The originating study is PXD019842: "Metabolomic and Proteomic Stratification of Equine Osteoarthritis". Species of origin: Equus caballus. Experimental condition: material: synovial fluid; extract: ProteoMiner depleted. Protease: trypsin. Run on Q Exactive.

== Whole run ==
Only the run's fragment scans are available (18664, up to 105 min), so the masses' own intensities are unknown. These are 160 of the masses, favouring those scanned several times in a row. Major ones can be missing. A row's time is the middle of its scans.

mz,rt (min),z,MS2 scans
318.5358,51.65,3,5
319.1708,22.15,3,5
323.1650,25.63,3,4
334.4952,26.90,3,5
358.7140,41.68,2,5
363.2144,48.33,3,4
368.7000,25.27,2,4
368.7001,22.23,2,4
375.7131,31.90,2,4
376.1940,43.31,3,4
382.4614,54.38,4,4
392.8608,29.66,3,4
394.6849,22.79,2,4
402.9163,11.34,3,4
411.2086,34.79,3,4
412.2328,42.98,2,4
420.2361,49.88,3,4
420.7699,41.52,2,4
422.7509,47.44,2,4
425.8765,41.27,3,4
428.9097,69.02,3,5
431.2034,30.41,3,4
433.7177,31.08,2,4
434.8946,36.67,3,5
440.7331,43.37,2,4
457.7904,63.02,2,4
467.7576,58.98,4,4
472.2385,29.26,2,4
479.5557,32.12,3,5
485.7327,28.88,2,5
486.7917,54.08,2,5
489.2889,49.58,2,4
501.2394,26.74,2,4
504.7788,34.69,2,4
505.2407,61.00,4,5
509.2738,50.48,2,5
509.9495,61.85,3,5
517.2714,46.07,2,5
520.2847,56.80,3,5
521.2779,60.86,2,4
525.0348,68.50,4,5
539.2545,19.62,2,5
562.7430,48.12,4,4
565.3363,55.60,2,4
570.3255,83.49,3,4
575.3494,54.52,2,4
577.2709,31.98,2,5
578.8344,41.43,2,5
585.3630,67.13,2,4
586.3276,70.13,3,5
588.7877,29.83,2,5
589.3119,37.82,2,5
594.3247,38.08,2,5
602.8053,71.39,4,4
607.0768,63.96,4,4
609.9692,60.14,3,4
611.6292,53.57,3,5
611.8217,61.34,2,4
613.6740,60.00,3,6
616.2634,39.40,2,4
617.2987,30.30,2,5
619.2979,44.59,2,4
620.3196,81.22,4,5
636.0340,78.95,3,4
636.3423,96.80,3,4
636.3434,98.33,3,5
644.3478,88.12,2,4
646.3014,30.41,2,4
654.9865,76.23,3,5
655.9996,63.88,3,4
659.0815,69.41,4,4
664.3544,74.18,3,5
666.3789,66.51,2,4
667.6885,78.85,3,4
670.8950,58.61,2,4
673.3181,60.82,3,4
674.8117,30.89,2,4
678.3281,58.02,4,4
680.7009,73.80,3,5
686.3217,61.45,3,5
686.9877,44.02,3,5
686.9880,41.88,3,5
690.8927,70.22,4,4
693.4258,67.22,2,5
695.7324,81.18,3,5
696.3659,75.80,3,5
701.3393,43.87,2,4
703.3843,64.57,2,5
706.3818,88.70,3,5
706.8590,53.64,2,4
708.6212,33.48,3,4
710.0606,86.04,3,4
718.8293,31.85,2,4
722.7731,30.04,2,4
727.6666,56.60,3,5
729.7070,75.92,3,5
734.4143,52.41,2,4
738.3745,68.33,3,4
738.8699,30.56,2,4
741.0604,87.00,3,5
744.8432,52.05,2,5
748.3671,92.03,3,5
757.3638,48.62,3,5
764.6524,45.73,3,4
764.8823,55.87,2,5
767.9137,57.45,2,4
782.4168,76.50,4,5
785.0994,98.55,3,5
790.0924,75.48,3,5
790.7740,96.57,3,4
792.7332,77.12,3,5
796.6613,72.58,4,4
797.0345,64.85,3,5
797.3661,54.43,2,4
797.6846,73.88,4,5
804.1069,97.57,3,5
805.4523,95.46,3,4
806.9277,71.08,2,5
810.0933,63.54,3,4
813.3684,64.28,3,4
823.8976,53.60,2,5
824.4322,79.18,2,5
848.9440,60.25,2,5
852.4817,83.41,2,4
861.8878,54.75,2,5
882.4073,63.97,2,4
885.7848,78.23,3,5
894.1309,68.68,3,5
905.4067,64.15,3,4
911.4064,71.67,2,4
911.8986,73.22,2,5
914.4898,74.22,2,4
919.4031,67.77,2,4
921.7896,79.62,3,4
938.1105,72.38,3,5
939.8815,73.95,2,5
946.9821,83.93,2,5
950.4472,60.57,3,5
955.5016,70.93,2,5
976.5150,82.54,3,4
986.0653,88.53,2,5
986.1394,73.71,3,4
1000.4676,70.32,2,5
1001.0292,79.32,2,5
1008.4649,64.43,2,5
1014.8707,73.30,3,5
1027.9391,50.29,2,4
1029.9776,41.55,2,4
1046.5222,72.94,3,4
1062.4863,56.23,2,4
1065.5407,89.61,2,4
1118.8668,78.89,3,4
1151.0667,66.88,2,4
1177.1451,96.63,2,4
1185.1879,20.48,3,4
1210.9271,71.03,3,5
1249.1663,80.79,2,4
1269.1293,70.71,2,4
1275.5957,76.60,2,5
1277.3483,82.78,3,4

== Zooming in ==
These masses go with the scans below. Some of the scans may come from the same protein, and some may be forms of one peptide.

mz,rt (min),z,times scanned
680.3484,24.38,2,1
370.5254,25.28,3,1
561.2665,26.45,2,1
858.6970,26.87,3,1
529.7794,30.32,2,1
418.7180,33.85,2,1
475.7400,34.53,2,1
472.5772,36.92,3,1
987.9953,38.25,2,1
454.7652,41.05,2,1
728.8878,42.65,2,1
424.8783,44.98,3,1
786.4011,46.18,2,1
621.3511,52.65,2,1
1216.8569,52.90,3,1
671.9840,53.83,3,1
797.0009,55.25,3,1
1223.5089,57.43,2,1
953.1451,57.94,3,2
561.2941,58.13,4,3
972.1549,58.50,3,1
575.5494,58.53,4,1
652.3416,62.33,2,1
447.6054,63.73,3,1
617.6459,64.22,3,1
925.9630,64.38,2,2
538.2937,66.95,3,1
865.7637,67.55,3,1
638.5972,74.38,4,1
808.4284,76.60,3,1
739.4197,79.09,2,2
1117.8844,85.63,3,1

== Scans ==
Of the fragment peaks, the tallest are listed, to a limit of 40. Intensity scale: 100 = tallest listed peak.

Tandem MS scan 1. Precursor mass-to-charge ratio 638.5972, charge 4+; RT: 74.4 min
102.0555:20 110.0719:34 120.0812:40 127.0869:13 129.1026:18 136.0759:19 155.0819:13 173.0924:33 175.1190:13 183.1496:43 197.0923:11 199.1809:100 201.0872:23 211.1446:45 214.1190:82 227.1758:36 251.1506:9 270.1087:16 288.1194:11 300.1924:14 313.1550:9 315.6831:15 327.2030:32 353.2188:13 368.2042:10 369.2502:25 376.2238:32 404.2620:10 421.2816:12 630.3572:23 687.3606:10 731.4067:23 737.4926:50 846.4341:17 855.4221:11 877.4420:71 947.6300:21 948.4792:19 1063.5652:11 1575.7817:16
Assignments:
y3 +TRK: 404.26
y5 +PE: 630.36
y5++: 315.68
y6 +T: 731.41
y7 +D: 846.43
y13: 1575.78
b2 +LI: 227.18
y1-H2O: 129.10
a2: 199.18
internal AES-H2O: 270.11
internal AES: 288.12
internal SVI: 300.19
immonium E: 102.06
immonium H: 110.07
immonium F: 120.08
Interpretation: LIAESVIIHPGWEFLDTPETRK
Confidence in the match: 90%

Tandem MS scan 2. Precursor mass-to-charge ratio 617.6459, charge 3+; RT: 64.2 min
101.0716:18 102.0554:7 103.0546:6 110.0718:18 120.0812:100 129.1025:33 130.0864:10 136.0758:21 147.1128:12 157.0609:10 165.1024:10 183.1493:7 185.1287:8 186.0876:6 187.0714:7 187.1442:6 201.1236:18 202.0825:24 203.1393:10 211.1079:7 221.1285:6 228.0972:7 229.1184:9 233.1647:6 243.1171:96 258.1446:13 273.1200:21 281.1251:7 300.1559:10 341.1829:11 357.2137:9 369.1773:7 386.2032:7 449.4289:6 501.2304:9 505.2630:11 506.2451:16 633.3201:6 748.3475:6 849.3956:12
Assignments:
y1 +K: 147.11
y4 +TEQ: 505.26
y5 +Q: 633.32
y6 +D: 748.35
y7 +T: 849.40
b2 +SN: 202.08
b3 +A: 273.12
b4 +L: 386.20
b5 +D: 501.23
y1-H2O: 129.10
y1-NH3: 130.09
y2-NH3: 258.14
b4-NH3: 369.18
internal ALD: 300.16
immonium Q: 101.07
immonium E: 102.06
immonium F: 120.08
Interpretation: SNALDIIFQTDQTEQK
Confidence in the match: 99%

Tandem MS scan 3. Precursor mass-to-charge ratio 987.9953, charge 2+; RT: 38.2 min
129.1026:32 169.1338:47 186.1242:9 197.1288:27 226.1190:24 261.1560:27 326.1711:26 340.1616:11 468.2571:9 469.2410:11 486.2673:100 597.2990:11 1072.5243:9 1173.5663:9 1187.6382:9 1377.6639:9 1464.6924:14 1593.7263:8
Assignments:
y2 +NK: 261.16
y4 +PQ: 486.27
y9: 1072.52
y10 +T: 1173.57
y12 +GF: 1377.66
y13 +S: 1464.69
y14 +E: 1593.73
b2 +GK: 186.12
y1-H2O: 129.10
y4-H2O: 468.26
y4-NH3: 469.24
y5-NH3: 597.30
internal PV-CO: 169.13
internal PV: 197.13
internal QP: 226.12
internal PVE: 326.17
internal PQN: 340.16
Interpretation: GKPVESGFTTEEVQPQNK
Confidence in the match: 90%

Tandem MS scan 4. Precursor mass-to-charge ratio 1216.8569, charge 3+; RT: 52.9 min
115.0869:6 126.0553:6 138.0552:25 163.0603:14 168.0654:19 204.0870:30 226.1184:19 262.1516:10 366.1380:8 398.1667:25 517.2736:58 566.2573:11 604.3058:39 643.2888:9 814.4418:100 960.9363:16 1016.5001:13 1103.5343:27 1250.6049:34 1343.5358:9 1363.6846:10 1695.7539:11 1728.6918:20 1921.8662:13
Assignments:
y2 +SR: 262.15
y5 +PSA: 517.27
y6 +S: 604.31
y8 +PI: 814.44
y10 +SD: 1016.50
y11 +S: 1103.53
y12 +F: 1250.60
y13 +I: 1363.68
y16 +GDC[Carbamidomethyl]: 1695.75
y18++ +PQ: 960.94
b5: 566.26
b18: 1728.69
internal PQ: 226.12
internal PQGD: 398.17
Interpretation: LDAHEGGGTTC[Carbamidomethyl]AGDGEAEPQGDC[Carbamidomethyl]IFSSDPISPSASR
Confidence in the match: 90%

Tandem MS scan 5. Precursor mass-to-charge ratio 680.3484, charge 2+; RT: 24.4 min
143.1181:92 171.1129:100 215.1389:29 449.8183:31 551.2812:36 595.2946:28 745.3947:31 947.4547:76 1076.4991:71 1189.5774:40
Assignments:
y6: 745.39
y8 +SD: 947.45
y9 +E: 1076.50
y10 +I: 1189.58
y10++: 595.29
b2 +AV: 171.11
a2: 143.12
Interpretation: AVIESDQEQGRK
Confidence in the match: 90%

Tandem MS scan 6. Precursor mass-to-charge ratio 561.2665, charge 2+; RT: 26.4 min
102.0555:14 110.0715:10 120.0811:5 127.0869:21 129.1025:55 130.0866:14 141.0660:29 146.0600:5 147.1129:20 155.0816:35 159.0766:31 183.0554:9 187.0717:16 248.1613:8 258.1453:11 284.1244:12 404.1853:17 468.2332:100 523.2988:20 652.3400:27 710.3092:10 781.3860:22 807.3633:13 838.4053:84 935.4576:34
Assignments:
y1 +K: 147.11
y4 +GRY: 523.30
y5 +E: 652.34
y6 +E: 781.39
y7 +G: 838.41
y8 +P: 935.46
y8++: 468.23
b2 +GE: 187.07
b3 +P: 284.12
y1-H2O: 129.10
y1-NH3: 130.09
a2: 159.08
internal PG-CO: 127.09
internal PG: 155.08
immonium E: 102.06
Interpretation: GEPGEEGRYK
Confidence in the match: 99%

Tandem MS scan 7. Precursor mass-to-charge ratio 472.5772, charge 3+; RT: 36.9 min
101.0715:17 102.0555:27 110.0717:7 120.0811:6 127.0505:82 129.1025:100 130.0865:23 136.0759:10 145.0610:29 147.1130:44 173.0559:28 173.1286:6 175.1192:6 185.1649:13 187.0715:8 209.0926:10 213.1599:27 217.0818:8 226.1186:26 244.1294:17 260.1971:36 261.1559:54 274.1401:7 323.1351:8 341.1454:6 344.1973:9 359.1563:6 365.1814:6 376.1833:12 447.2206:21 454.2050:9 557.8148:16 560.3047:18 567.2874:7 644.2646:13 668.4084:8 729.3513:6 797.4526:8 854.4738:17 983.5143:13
Assignments: none made
Interpretation: no reliable match

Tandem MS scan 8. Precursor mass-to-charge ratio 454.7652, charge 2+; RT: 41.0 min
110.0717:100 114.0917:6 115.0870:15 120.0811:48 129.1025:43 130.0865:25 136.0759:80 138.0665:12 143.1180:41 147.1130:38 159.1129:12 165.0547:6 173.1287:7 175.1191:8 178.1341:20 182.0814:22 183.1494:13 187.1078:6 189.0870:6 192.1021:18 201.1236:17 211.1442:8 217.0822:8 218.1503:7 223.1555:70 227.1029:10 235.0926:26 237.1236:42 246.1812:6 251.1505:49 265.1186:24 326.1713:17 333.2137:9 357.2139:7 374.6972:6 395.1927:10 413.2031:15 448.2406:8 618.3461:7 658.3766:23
Assignments:
y1 +K: 147.11
y2 +V: 246.18
y3 +S: 333.21
y4 +D: 448.24
y6 +PL: 658.38
b2 +HL: 251.15
y1-H2O: 129.10
y1-NH3: 130.09
a2: 223.16
internal PLD: 326.17
internal PLDS: 413.20
immonium H: 110.07
Interpretation: HLPLDSVK
Confidence in the match: 99%

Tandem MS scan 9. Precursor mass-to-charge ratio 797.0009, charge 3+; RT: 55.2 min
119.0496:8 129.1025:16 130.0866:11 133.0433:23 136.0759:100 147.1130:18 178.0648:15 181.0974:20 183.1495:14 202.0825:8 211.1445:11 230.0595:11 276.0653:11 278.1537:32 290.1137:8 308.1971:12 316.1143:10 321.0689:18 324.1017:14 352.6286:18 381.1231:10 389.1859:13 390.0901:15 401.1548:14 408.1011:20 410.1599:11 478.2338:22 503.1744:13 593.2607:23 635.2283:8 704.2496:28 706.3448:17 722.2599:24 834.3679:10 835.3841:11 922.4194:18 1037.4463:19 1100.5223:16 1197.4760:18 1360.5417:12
Assignments:
y1 +K: 147.11
y2 +M: 278.15
y4 +AE: 478.23
y5 +D: 593.26
y6 +I: 706.34
y7 +E: 835.38
y8 +S: 922.42
y9 +D: 1037.45
y10 +C[Carbamidomethyl]: 1197.48
y11 +Y: 1360.54
y14++ +PPL: 834.37
b2 +C[Carbamidomethyl]C[Carbamidomethyl]: 321.07
b3 +S: 408.10
b5 +IN: 635.23
b6 +S: 722.26
y1-H2O: 129.10
y1-NH3: 130.09
y3-H2O: 389.19
b3-H2O: 390.09
b4-H2O: 503.17
b6-H2O: 704.25
a1: 133.04
internal PL-CO: 183.15
internal NS: 202.08
internal PL: 211.14
internal C[Carbamidomethyl]D: 276.07
internal PPL: 308.20
internal DAE: 316.11
internal YC[Carbamidomethyl]: 324.10
immonium Y: 136.08
Interpretation: C[Carbamidomethyl]C[Carbamidomethyl]SINSPPLYC[Carbamidomethyl]DSEIDAEMK
Confidence in the match: 99%

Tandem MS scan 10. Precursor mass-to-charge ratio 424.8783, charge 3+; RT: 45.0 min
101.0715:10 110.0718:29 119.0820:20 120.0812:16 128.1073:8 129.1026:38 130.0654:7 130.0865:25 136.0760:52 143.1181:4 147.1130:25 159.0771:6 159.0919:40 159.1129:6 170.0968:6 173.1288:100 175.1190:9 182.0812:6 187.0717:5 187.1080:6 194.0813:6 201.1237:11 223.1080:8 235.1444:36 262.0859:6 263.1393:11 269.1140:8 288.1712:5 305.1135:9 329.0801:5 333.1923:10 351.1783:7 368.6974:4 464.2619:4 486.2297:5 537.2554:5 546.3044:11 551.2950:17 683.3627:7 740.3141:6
Assignments:
y1 +K: 147.11
y2 +W: 333.19
y5 +GGV: 546.30
y6 +H: 683.36
y8++ +C[Carbamidomethyl]Q: 486.23
b2 +SL: 201.12
y1-H2O: 129.10
y1-NH3: 130.09
a2: 173.13
internal TC[Carbamidomethyl]: 262.09
internal HGGV: 351.18
immonium Q: 101.07
immonium H: 110.07
immonium W: 159.09
Interpretation: SLTC[Carbamidomethyl]QHGGVWK
Confidence in the match: 99%

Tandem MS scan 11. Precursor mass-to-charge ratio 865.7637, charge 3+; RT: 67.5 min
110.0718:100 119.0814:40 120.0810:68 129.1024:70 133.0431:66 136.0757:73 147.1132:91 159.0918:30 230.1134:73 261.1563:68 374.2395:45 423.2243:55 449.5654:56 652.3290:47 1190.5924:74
Assignments:
y1 +K: 147.11
y2 +N: 261.16
y3 +L: 374.24
y10: 1190.59
b2 +TQ: 230.11
b6: 652.33
y1-H2O: 129.10
internal PPDL: 423.22
immonium F: 120.08
immonium C(cam): 133.04
immonium W: 159.09
Interpretation: TQPPDLPPTALGGC[Carbamidomethyl]PSGWNQFLNK
Confidence in the match: 90%

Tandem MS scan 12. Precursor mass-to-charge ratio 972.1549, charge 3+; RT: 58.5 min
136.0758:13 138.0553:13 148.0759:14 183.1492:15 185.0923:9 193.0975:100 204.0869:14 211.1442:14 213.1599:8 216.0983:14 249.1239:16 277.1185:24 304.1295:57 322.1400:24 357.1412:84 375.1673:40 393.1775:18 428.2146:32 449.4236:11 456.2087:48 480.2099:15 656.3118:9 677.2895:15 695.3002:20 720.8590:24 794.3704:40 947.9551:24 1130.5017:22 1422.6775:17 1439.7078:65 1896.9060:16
Assignments:
y6: 656.31
y10: 1130.50
y13 +PLV: 1439.71
y18++: 947.96
b2 +[Carbamidomethyl]-YT: 322.14
b3 +A: 393.18
b4 +S: 480.21
b6 +SQ: 695.30
b7 +V: 794.37
y13-NH3: 1422.68
b2-H2O: 304.13
b3-H2O: 375.17
b6-H2O: 677.29
a1: 193.10
internal LP-CO: 183.15
internal PS: 185.09
internal LP: 211.14
internal VL: 213.16
internal SQ: 216.10
internal PSGD: 357.14
internal PSGDV: 456.21
immonium Y: 136.08
Interpretation: [Carbamidomethyl]-YTASSQVLLPSGDVPLVC[Carbamidomethyl]TVNHSNGNK
Confidence in the match: 40%
Runners-up: other [60%]

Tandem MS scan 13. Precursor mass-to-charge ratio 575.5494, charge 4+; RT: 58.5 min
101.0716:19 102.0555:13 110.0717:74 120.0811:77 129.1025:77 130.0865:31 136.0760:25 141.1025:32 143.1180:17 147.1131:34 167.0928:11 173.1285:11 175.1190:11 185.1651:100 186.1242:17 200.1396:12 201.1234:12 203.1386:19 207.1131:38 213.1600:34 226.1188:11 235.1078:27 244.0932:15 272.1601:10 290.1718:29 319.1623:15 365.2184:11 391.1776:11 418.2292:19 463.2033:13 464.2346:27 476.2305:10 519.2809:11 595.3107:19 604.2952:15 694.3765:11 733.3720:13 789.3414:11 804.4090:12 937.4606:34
Assignments:
y1 +K: 147.11
y3 +GD: 319.16
y4 +V: 418.23
y6 +AD: 604.30
b2 +KA: 200.14
b6++: 391.18
b8++ +LG: 476.23
y1-H2O: 129.10
y1-NH3: 130.09
y14-H2O++: 694.38
immonium Q: 101.07
immonium E: 102.06
immonium H: 110.07
Interpretation: KAEEEH[Carbamidomethyl]LGVLGPQLHADVGDK
Confidence in the match: 20%
Runners-up: [Carbamidomethyl]-KAEEEHLGVLGPQLHADVGDK [5%]; other [75%]
The fragments leave the site open.

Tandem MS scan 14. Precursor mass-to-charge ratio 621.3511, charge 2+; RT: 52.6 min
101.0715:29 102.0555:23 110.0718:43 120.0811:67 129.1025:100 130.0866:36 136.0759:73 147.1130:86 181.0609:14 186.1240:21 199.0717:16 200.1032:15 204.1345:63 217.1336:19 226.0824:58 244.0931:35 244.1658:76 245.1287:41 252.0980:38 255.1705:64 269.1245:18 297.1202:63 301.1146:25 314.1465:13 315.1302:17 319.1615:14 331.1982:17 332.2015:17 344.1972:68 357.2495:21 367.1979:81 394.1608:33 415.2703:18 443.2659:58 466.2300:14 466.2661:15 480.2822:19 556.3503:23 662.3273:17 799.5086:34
Assignments:
y1 +K: 147.11
y2 +P: 244.17
y3 +L: 357.25
y7: 799.51
b2 +EN: 244.09
b3 +A: 315.13
y1-H2O: 129.10
y1-NH3: 130.09
b2-H2O: 226.08
b3-H2O: 297.12
a1: 102.06
internal NAQ: 314.15
internal PFV: 344.20
internal PFVV: 443.27
internal PFVVL: 556.35
immonium Q: 101.07
immonium F: 120.08
Interpretation: ENAQPFVVLPK
Confidence in the match: 99%

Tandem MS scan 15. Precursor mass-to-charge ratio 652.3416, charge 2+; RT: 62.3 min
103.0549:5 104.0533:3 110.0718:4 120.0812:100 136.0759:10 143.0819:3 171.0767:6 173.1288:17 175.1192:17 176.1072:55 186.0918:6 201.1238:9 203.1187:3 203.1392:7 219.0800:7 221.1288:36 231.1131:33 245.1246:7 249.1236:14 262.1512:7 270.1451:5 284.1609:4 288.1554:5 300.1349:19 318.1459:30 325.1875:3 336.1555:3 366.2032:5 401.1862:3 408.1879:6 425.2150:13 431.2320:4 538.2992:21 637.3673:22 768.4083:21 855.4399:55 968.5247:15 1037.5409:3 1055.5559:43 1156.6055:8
Assignments:
y1 +R: 175.12
y2 +S: 262.15
y3 +Y: 425.22
y4 +L: 538.30
y5 +V: 637.37
y6 +M: 768.41
y7 +S: 855.44
y8 +L: 968.52
y9 +S: 1055.56
y10 +T: 1156.61
b2 +FT: 249.12
b3 +S: 336.16
y2-NH3: 245.12
y3-NH3: 408.19
y9-H2O: 1037.54
b2-H2O: 231.11
b3-H2O: 318.15
b4-H2O: 431.23
a2: 221.13
internal SL-CO: 173.13
internal SL: 201.12
internal SM: 219.08
internal SLS-H2O: 270.15
internal SLS: 288.16
immonium M: 104.05
immonium F: 120.08
immonium Y: 136.08
Interpretation: FTSLSMVLYSR
Confidence in the match: 99%

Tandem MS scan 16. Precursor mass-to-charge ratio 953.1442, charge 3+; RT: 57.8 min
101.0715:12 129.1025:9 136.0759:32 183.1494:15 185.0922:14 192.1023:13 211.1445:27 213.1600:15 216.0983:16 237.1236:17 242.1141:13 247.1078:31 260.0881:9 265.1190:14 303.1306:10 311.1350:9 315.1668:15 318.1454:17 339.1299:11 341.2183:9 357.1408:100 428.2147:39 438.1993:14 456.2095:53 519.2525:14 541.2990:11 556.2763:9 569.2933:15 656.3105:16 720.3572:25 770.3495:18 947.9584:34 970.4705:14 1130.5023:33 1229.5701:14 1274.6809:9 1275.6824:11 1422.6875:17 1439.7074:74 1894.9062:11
Assignments:
y5: 519.25
y6 +H: 656.31
y7 +N: 770.35
y9 +TV: 970.47
y10 +C[Carbamidomethyl]: 1130.50
y11 +V: 1229.57
y13 +PL: 1439.71
y13++: 720.36
y18: 1894.91
y18++: 947.96
b2 +YT: 265.12
y1-H2O: 129.10
y13-NH3: 1422.69
b2-H2O: 247.11
b3-H2O: 318.15
a2: 237.12
internal LP-CO: 183.15
internal PS: 185.09
internal LP: 211.14
internal VL: 213.16
internal SQ: 216.10
internal PSG: 242.11
internal SGD: 260.09
internal SSQ: 303.13
internal SQV: 315.17
internal QVL: 341.22
internal PSGD: 357.14
internal PSGDV: 456.21
immonium Q: 101.07
immonium Y: 136.08
Interpretation: YTASSQVLLPSGDVPLVC[Carbamidomethyl]TVNHSNGNK
Confidence in the match: 90%

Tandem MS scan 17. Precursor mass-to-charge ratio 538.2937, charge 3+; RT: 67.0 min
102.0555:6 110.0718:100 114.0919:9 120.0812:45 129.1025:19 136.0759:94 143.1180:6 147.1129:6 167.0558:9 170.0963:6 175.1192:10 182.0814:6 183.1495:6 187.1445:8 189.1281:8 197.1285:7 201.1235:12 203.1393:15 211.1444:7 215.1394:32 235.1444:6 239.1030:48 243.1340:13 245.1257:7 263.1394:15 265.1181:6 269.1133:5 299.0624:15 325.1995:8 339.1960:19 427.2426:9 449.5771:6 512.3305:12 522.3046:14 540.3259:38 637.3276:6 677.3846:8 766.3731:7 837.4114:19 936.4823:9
Assignments:
y1 +R: 175.12
y4 +FIS: 522.30
y5 +D: 637.33
y6 +E: 766.37
y7 +A: 837.41
y8 +V: 936.48
b4: 427.24
b5 +L: 540.33
b6 +H: 677.38
b6++: 339.20
y2-NH3: 245.13
a5: 512.33
internal IS: 201.12
immonium E: 102.06
immonium H: 110.07
immonium F: 120.08
Interpretation: RQAALHVAEDFISR
Confidence in the match: 99%

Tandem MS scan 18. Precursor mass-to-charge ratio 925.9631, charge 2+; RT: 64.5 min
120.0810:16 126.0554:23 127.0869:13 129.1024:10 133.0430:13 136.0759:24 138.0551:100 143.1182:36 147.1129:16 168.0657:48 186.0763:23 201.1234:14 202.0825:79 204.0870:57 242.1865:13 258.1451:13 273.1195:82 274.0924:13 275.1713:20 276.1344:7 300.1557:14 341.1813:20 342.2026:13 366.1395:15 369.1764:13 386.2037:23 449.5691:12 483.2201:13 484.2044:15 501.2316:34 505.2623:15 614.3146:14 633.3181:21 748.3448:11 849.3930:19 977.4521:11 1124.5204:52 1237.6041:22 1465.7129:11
The same neutral mass as scan 2, in a different charge state and at about the same time. Recurring here: scan 2's b3, b4, b5, y1, y4, y5, y6 and y7.
Assignments:
y1 +K: 147.11
y2 +Q: 275.17
y4 +TE: 505.26
y5 +Q: 633.32
y6 +D: 748.34
y7 +T: 849.39
y8 +Q: 977.45
y9 +F: 1124.52
y10 +I: 1237.60
y12 +DI: 1465.71
b2 +SN: 202.08
b3 +A: 273.12
b4 +L: 386.20
b5 +D: 501.23
b6 +I: 614.31
y1-H2O: 129.10
y2-NH3: 258.15
b4-NH3: 369.18
b5-H2O: 483.22
b5-NH3: 484.20
internal FQ: 276.13
internal ALD: 300.16
internal LDI: 342.20
immonium F: 120.08
Interpretation: SNALDIIFQTDQTEQK
Confidence in the match: 99%

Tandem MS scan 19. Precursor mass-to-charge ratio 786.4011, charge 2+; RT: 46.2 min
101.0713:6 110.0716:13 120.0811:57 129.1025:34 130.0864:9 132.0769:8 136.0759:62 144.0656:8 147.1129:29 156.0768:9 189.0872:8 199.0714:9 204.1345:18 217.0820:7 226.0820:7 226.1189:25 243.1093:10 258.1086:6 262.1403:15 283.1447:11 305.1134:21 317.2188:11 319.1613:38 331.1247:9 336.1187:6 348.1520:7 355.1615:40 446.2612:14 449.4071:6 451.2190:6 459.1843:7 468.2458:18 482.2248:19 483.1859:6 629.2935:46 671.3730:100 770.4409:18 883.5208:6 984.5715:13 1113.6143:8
Assignments:
y1 +K: 147.11
y2 +G: 204.13
y3 +I: 317.22
y4 +E: 446.26
y6 +PQ: 671.37
y7 +V: 770.44
y8 +L: 883.52
y9 +T: 984.57
y10 +E: 1113.61
b2 +DT: 217.08
b3 +N: 331.12
b4 +Q: 459.18
y1-H2O: 129.10
y1-NH3: 130.09
b2-H2O: 199.07
a2: 189.09
internal PQE: 355.16
internal PQEI: 468.25
immonium Q: 101.07
Interpretation: DTNQETLVPQEIGK
Confidence in the match: 99%

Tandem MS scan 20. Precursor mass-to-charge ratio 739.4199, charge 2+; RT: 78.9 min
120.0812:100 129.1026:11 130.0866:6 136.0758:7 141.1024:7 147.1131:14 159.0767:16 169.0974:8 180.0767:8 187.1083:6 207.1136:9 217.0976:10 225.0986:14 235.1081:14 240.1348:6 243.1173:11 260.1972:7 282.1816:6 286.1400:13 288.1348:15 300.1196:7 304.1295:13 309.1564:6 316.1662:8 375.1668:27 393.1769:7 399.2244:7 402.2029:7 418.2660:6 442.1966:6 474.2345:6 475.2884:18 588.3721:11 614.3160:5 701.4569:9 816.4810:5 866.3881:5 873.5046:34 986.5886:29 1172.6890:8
Assignments:
y1 +K: 147.11
y2 +I: 260.20
y4 +SA: 418.27
y5 +G: 475.29
y6 +L: 588.37
y7 +I: 701.46
y8 +D: 816.48
y9 +G: 873.50
y10 +L: 986.59
y12 +SV: 1172.69
b2 +AS: 159.08
b4 +FS: 393.18
y1-H2O: 129.10
y1-NH3: 130.09
b3-H2O: 288.13
b4-H2O: 375.17
b5-H2O: 474.23
internal SV-H2O: 169.10
internal SV: 187.11
internal SF-CO: 207.11
internal SF-H2O: 217.10
internal SF: 235.11
internal LGD: 286.14
internal LGDI: 399.22
immonium F: 120.08
Interpretation: ASFSVLGDILGSAIK
Confidence in the match: 99%

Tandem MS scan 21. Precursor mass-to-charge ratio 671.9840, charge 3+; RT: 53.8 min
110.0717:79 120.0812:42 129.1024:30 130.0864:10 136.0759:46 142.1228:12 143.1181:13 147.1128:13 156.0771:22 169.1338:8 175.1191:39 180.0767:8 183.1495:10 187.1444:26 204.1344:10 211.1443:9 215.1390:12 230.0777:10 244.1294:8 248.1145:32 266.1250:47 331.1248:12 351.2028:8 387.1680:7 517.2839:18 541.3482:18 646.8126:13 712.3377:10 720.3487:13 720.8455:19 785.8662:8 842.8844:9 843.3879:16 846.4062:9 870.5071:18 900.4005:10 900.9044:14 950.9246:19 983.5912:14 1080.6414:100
Assignments:
y1 +R: 175.12
y4 +EGR: 517.28
y11++: 646.81
y12++ +F: 720.35
y13++ +M: 785.87
y14++ +N: 842.88
y15++ +D: 900.40
y16++ +T: 950.92
b2 +IT: 215.14
y6-NH3: 712.34
a2: 187.14
internal TDN: 331.12
immonium F: 120.08
y12++ M+1: 720.85
y14++ M+1: 843.39
y15++ M+1: 900.90
Interpretation: ITDNMFC[Carbamidomethyl]AGFKPDEGRR
Confidence in the match: 99%

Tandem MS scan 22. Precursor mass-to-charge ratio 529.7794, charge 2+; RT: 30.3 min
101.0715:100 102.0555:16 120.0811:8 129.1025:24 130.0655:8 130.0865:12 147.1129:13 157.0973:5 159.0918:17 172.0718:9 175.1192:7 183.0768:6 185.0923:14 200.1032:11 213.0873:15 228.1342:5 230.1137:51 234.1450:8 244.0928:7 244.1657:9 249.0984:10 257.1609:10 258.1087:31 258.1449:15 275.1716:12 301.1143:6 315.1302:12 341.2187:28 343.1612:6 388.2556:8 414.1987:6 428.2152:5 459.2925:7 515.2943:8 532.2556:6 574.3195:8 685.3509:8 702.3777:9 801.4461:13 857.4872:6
Assignments:
y1 +K: 147.11
y2 +Q: 275.17
y3 +L: 388.26
y6 +ADQ: 702.38
b2 +QD: 244.09
b4 +IA: 428.22
y1-H2O: 129.10
y1-NH3: 130.09
y2-H2O: 257.16
y2-NH3: 258.14
y6-NH3: 685.35
a1: 101.07
internal ADQ: 315.13
Interpretation: QDIADQLQK
Confidence in the match: 99%

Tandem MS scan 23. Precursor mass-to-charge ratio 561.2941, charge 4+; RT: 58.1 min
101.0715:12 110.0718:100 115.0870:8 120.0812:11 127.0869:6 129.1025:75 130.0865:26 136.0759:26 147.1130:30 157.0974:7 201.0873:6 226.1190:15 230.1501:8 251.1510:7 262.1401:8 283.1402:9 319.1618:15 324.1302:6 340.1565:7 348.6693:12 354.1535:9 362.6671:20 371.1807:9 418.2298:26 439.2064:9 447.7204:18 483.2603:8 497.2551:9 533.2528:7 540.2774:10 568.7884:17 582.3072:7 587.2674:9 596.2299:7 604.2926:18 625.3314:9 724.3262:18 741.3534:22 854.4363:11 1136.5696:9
Assignments:
y1 +K: 147.11
y2 +D: 262.14
y3 +G: 319.16
y4 +V: 418.23
y5 +D: 533.25
y6 +A: 604.29
y7 +H: 741.35
y7++: 371.18
y8 +L: 854.44
y10++ +PQ: 540.28
y11 +G: 1136.57
y11++: 568.79
y12++ +L: 625.33
b5: 587.27
b6 +H: 724.33
b6++: 362.67
b8++ +LG: 447.72
b9++ +V: 497.26
b11++ +LG: 582.31
y1-H2O: 129.10
y1-NH3: 130.09
b6-NH3++: 354.15
b8-NH3++: 439.21
internal GV: 157.10
internal AE: 201.09
internal PQ: 226.12
internal HL: 251.15
internal GPQ: 283.14
internal HAD: 324.13
immonium Q: 101.07
immonium H: 110.07
Interpretation: KAEEEHLGVLGPQLHADVGDK
Confidence in the match: 99%

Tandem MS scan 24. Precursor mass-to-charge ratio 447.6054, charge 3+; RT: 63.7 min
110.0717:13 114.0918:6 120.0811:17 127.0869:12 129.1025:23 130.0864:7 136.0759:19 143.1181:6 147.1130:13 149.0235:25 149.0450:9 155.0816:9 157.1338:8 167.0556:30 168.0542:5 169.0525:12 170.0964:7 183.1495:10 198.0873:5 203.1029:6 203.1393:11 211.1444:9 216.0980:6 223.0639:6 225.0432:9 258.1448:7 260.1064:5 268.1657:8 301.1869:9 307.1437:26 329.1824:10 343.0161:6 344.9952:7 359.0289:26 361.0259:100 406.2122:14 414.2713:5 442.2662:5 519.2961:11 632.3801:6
Assignments:
y1 +K: 147.11
y2 +C[Carbamidomethyl]: 307.14
y3 +V: 406.21
y4 +I: 519.30
y5 +L: 632.38
b4: 329.18
b5 +L: 442.27
y1-H2O: 129.10
y1-NH3: 130.09
a2: 157.13
a4: 301.19
a5: 414.27
Interpretation: IASGLIGPLIVC[Carbamidomethyl]K
Confidence in the match: 99%

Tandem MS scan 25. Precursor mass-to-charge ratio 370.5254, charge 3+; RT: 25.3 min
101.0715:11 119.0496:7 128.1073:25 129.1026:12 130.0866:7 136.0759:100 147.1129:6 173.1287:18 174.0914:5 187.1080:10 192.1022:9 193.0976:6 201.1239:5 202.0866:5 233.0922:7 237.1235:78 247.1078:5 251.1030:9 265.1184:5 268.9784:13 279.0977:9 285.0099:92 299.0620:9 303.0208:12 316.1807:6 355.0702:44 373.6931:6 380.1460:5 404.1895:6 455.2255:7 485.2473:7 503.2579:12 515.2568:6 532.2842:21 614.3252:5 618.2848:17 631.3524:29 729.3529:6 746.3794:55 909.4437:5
Assignments:
y1 +K: 147.11
y4 +NRD: 532.28
y5 +V: 631.35
y5++: 316.18
y6 +D: 746.38
y6++: 373.69
y7 +Y: 909.44
y7++: 455.23
b2 +VT: 201.12
y1-H2O: 129.10
y1-NH3: 130.09
y4-NH3: 515.26
y5-NH3: 614.33
y6-NH3: 729.35
a2: 173.13
internal TY-CO: 237.12
internal TY-H2O: 247.11
internal YD-CO: 251.10
internal TY: 265.12
internal YD: 279.10
internal TYD: 380.15
internal DVNR: 485.25
immonium Y: 136.08
Interpretation: VTYDVNRDK
Confidence in the match: 90%

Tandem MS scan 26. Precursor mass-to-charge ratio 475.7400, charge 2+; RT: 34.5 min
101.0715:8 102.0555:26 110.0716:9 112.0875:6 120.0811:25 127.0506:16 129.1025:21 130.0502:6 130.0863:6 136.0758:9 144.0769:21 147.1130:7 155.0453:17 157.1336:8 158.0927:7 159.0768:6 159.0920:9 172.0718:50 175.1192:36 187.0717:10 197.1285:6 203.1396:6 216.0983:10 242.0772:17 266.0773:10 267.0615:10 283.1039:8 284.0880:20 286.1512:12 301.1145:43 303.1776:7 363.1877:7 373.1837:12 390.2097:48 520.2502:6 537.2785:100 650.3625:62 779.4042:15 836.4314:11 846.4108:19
Assignments:
y1 +R: 175.12
y2 +Q: 303.18
y3 +S: 390.21
y4 +F: 537.28
y5 +I: 650.36
y6 +E: 779.40
y7 +G: 836.43
b2 +NG: 172.07
b3 +E: 301.11
y1-NH3: 158.09
y2-NH3: 286.15
y3-NH3: 373.18
y4-NH3: 520.25
b2-NH3: 155.05
b3-H2O: 283.10
b3-NH3: 284.09
a2: 144.08
internal GE-CO: 159.08
internal GE: 187.07
internal SQ: 216.10
immonium Q: 101.07
immonium E: 102.06
immonium R-NH3: 112.09
immonium F: 120.08
Interpretation: NGEIFSQR
Confidence in the match: 99%

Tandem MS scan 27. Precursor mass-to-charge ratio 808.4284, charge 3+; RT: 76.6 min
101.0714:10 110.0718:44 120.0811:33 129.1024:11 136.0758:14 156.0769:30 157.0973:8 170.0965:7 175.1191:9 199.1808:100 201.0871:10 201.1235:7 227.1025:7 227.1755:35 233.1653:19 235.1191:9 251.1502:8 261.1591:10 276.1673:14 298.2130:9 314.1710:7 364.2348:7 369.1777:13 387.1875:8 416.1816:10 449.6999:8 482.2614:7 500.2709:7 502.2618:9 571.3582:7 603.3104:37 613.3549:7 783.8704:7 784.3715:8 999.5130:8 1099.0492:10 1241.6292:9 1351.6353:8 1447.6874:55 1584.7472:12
Compared with scan 1, the neutral mass is about 128.10 Da lighter. Shared peaks include that scan's b2. Moved by the same mass: that scan's y3 to 276.17 (y2 here), y5 to 502.26 (y4 here), y6 to 603.31 (y5 here), y13 to 1447.69 (y12 here).
Assignments:
y1 +R: 175.12
y2 +T: 276.17
y4 +PE: 502.26
y5 +T: 603.31
y12: 1447.69
y13 +H: 1584.75
y19++: 1099.05
b2 +LI: 227.18
b3 +A: 298.21
b6 +ESV: 613.35
y13-H2O++: 783.87
a2: 199.18
internal AE: 201.09
internal PE: 227.10
internal FL-CO: 233.17
internal HP: 235.12
internal IH: 251.15
internal FL: 261.16
internal IAE: 314.17
internal IIH: 364.23
internal AESV: 387.19
immonium H: 110.07
immonium F: 120.08
y13-H2O++ M+1: 784.37
Interpretation: LIAESVIIHPGWEFLDTPETR
Confidence in the match: 90%

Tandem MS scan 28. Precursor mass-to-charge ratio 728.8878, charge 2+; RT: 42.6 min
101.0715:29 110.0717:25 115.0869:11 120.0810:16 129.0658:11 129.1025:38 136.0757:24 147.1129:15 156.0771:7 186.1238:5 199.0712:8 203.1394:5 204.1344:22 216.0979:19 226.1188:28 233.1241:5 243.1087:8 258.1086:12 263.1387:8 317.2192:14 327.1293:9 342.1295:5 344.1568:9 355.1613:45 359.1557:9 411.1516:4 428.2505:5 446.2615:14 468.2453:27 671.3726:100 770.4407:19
Compared with scan 19, this peptide measures about 115.03 Da lighter. Recurring here: scan 19's y1, y2, y3, y4, y6 and y7. Moved by the same mass: scan 19's b3 to 216.10 (b2 here), b4 to 344.16 (b3 here).
Assignments:
y1 +K: 147.11
y2 +G: 204.13
y3 +I: 317.22
y4 +E: 446.26
y6 +PQ: 671.37
y7 +V: 770.44
b2 +TN: 216.10
b3 +Q: 344.16
y1-H2O: 129.10
y2-H2O: 186.12
y4-H2O: 428.25
b2-NH3: 199.07
b3-NH3: 327.13
internal PQ: 226.12
internal NQ: 243.11
internal QE: 258.11
internal PQE: 355.16
internal QET: 359.16
internal PQEI: 468.25
immonium Q: 101.07
Interpretation: TNQETLVPQEIGK
Confidence in the match: 99%

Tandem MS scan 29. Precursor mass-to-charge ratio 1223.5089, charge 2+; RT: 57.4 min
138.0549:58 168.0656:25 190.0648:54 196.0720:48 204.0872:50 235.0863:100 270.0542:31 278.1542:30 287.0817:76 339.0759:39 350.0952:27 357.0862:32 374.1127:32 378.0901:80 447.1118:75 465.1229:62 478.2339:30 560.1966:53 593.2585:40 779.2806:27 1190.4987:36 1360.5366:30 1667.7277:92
Assignments:
y2 +MK: 278.15
y4 +AE: 478.23
y5 +D: 593.26
y11: 1360.54
y14 +PPL: 1667.73
b2 +[Carbamidomethyl]-C[Carbamidomethyl]C[Carbamidomethyl]: 378.09
b3 +S: 465.12
b6 +INS: 779.28
b3-H2O: 447.11
b4-H2O: 560.20
a1: 190.06
a2: 350.10
Interpretation: [Carbamidomethyl]-C[Carbamidomethyl]C[Carbamidomethyl]SINSPPLYC[Carbamidomethyl]DSEIDAEMK
Confidence in the match: 40%
Runners-up: other [60%]

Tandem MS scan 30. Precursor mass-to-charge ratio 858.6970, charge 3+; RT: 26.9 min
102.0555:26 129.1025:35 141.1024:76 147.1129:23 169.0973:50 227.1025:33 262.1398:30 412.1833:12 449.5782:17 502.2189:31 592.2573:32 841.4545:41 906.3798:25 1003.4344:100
Assignments:
y1 +K: 147.11
y2 +D: 262.14
y5 +SQD: 592.26
y8 +AQD: 906.38
y9 +P: 1003.43
y9++: 502.22
b2 +AP: 169.10
y1-H2O: 129.10
a2: 141.10
internal PE: 227.10
internal PAQD: 412.18
immonium E: 102.06
Interpretation: APEETEERAGDEAGEPAQDSQDDK
Confidence in the match: 90%

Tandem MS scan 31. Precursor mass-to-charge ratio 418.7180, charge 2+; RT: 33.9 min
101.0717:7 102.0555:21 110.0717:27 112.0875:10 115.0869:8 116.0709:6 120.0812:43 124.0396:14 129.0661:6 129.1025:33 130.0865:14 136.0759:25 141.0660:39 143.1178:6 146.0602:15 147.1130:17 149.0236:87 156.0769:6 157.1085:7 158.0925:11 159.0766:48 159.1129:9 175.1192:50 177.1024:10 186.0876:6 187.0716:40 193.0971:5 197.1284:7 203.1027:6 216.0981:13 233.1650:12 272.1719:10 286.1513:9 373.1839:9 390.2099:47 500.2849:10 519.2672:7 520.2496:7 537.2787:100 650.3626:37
Compared with scan 26, this peptide measures about 114.04 Da lighter. Recurring here: scan 26's y1, y3, y4 and y5. Moved by the same mass: scan 26's b3 to 187.07 (b2 here).
Assignments:
y1 +R: 175.12
y3 +SQ: 390.21
y4 +F: 537.28
y5 +I: 650.36
b2 +GE: 187.07
y1-H2O: 157.11
y1-NH3: 158.09
y2-NH3: 286.15
y3-NH3: 373.18
y4-H2O: 519.27
y4-NH3: 520.25
a2: 159.08
internal SQ: 216.10
immonium Q: 101.07
immonium E: 102.06
immonium R-NH3: 112.09
immonium F: 120.08
Interpretation: GEIFSQR
Confidence in the match: 98%

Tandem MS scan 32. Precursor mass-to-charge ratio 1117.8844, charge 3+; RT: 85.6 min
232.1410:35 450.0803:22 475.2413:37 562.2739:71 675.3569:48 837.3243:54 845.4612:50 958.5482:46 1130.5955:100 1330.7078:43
Assignments:
y2 +GR: 232.14
y4 +GW: 475.24
y5 +S: 562.27
y6 +I: 675.36
y8 +GL: 845.46
y9 +L: 958.55
y11 +GD: 1130.60
y13 +SL: 1330.71
Interpretation: M[Oxidation]GPTVSPIC[Carbamidomethyl]LPGTSSEYDLSLGDLGLISGWGR
Confidence in the match: 85%
Runners-up: other [15%]

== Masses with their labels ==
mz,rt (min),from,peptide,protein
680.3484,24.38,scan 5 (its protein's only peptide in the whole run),AVIESDQEQGRK,SCRN1 (rests on one peptide)
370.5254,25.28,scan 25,VTYDVNRDK,ITIH1
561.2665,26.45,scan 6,GEPGEEGRYK,ADIB
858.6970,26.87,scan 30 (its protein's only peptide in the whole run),APEETEERAGDEAGEPAQDSQDDK,RCSD1 (rests on one peptide)
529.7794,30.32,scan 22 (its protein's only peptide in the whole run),QDIADQLQK,SYNE2 (rests on one peptide)
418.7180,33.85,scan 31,GEIFSQR,C4BPA
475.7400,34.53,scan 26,NGEIFSQR,C4BPA
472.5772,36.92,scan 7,not assigned,-
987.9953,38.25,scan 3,GKPVESGFTTEEVQPQNK,IGHM
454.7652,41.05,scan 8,HLPLDSVK,NIBAN1
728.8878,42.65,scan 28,TNQETLVPQEIGK,NIBAN1
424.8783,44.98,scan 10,SLTC[Carbamidomethyl]QHGGVWK,C4BPA
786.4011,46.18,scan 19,DTNQETLVPQEIGK,NIBAN1
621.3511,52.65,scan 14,ENAQPFVVLPK,NIBAN1
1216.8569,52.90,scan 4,LDAHEGGGTTC[Carbamidomethyl]AGDGEAEPQGDC[Carbamidomethyl]IFSSDPISPSASR,NIBAN1
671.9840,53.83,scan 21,ITDNMFC[Carbamidomethyl]AGFKPDEGRR,Prothrombin (F7BFJ1)
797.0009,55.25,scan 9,C[Carbamidomethyl]C[Carbamidomethyl]SINSPPLYC[Carbamidomethyl]DSEIDAEMK,Vitamin D-binding protein (F6T0P6)
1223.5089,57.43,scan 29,[Carbamidomethyl]-C[Carbamidomethyl]C[Carbamidomethyl]SINSPPLYC[Carbamidomethyl]DSEIDAEMK (only a guess),"Vitamin D-binding protein (F6T0P6), if the peptide is right"
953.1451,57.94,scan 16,YTASSQVLLPSGDVPLVC[Carbamidomethyl]TVNHSNGNK,IGHM
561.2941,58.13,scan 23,KAEEEHLGVLGPQLHADVGDK,Ceruloplasmin (F6PQ46)
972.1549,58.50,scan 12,[Carbamidomethyl]-YTASSQVLLPSGDVPLVC[Carbamidomethyl]TVNHSNGNK (only a guess),"IGHM, if the peptide is right"
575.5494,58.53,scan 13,KAEEEH[Carbamidomethyl]LGVLGPQLHADVGDK (only a guess),"Ceruloplasmin (F6PQ46), if the peptide is right"
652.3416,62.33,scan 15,FTSLSMVLYSR,Vitamin D-binding protein (F6T0P6)
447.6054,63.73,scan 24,IASGLIGPLIVC[Carbamidomethyl]K,Ceruloplasmin (F6PQ46)
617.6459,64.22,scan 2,SNALDIIFQTDQTEQK,C1S
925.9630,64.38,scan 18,SNALDIIFQTDQTEQK,C1S
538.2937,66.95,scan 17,RQAALHVAEDFISR,CAPG
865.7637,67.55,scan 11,TQPPDLPPTALGGC[Carbamidomethyl]PSGWNQFLNK,MRC2
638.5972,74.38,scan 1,LIAESVIIHPGWEFLDTPETRK,C1S
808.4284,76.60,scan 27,LIAESVIIHPGWEFLDTPETR,C1S
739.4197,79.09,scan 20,ASFSVLGDILGSAIK,A2M
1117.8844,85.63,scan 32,M[Oxidation]GPTVSPIC[Carbamidomethyl]LPGTSSEYDLSLGDLGLISGWGR,C1S

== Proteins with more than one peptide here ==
- Scans 1, 2, 18, 27 and 32: 4 peptides of Complement C1s subcomponent (C1S, A0A9L0SXE9). These scans cover residues 286-301, 524-545 and 562-593 of its 710 residues.
- Scans 3 and 16: 2 peptides of Ig mu chain C region (IGHM, A0A3Q2H908). These scans cover residues 196-222 and 279-296 of its 601 residues. Scan 12 may belong here too.
- Scans 4, 8, 14, 19 and 28: 5 peptides of Niban apoptosis regulator 1 (NIBAN1, A0A9L0THA7). These scans cover residues 150-160, 398-405, 734-747 and 837-872 of its 937 residues.
- Scans 9 and 15: 2 peptides of Vitamin D-binding protein (GC, F6T0P6). These scans cover residues 54-64 and 466-485 of its 488 residues. Scan 29 may belong here too.
- Scans 10, 26 and 31: 3 peptides of Complement component 4 binding protein alpha (C4BPA, A0A3Q2HVB6). These scans cover residues 211-221 and 492-499 of its 714 residues.
- Scans 23 and 24: 2 peptides of Ceruloplasmin (CP, F6PQ46). These scans cover residues 188-200 and 799-819 of its 1066 residues. Scan 13 may belong here too.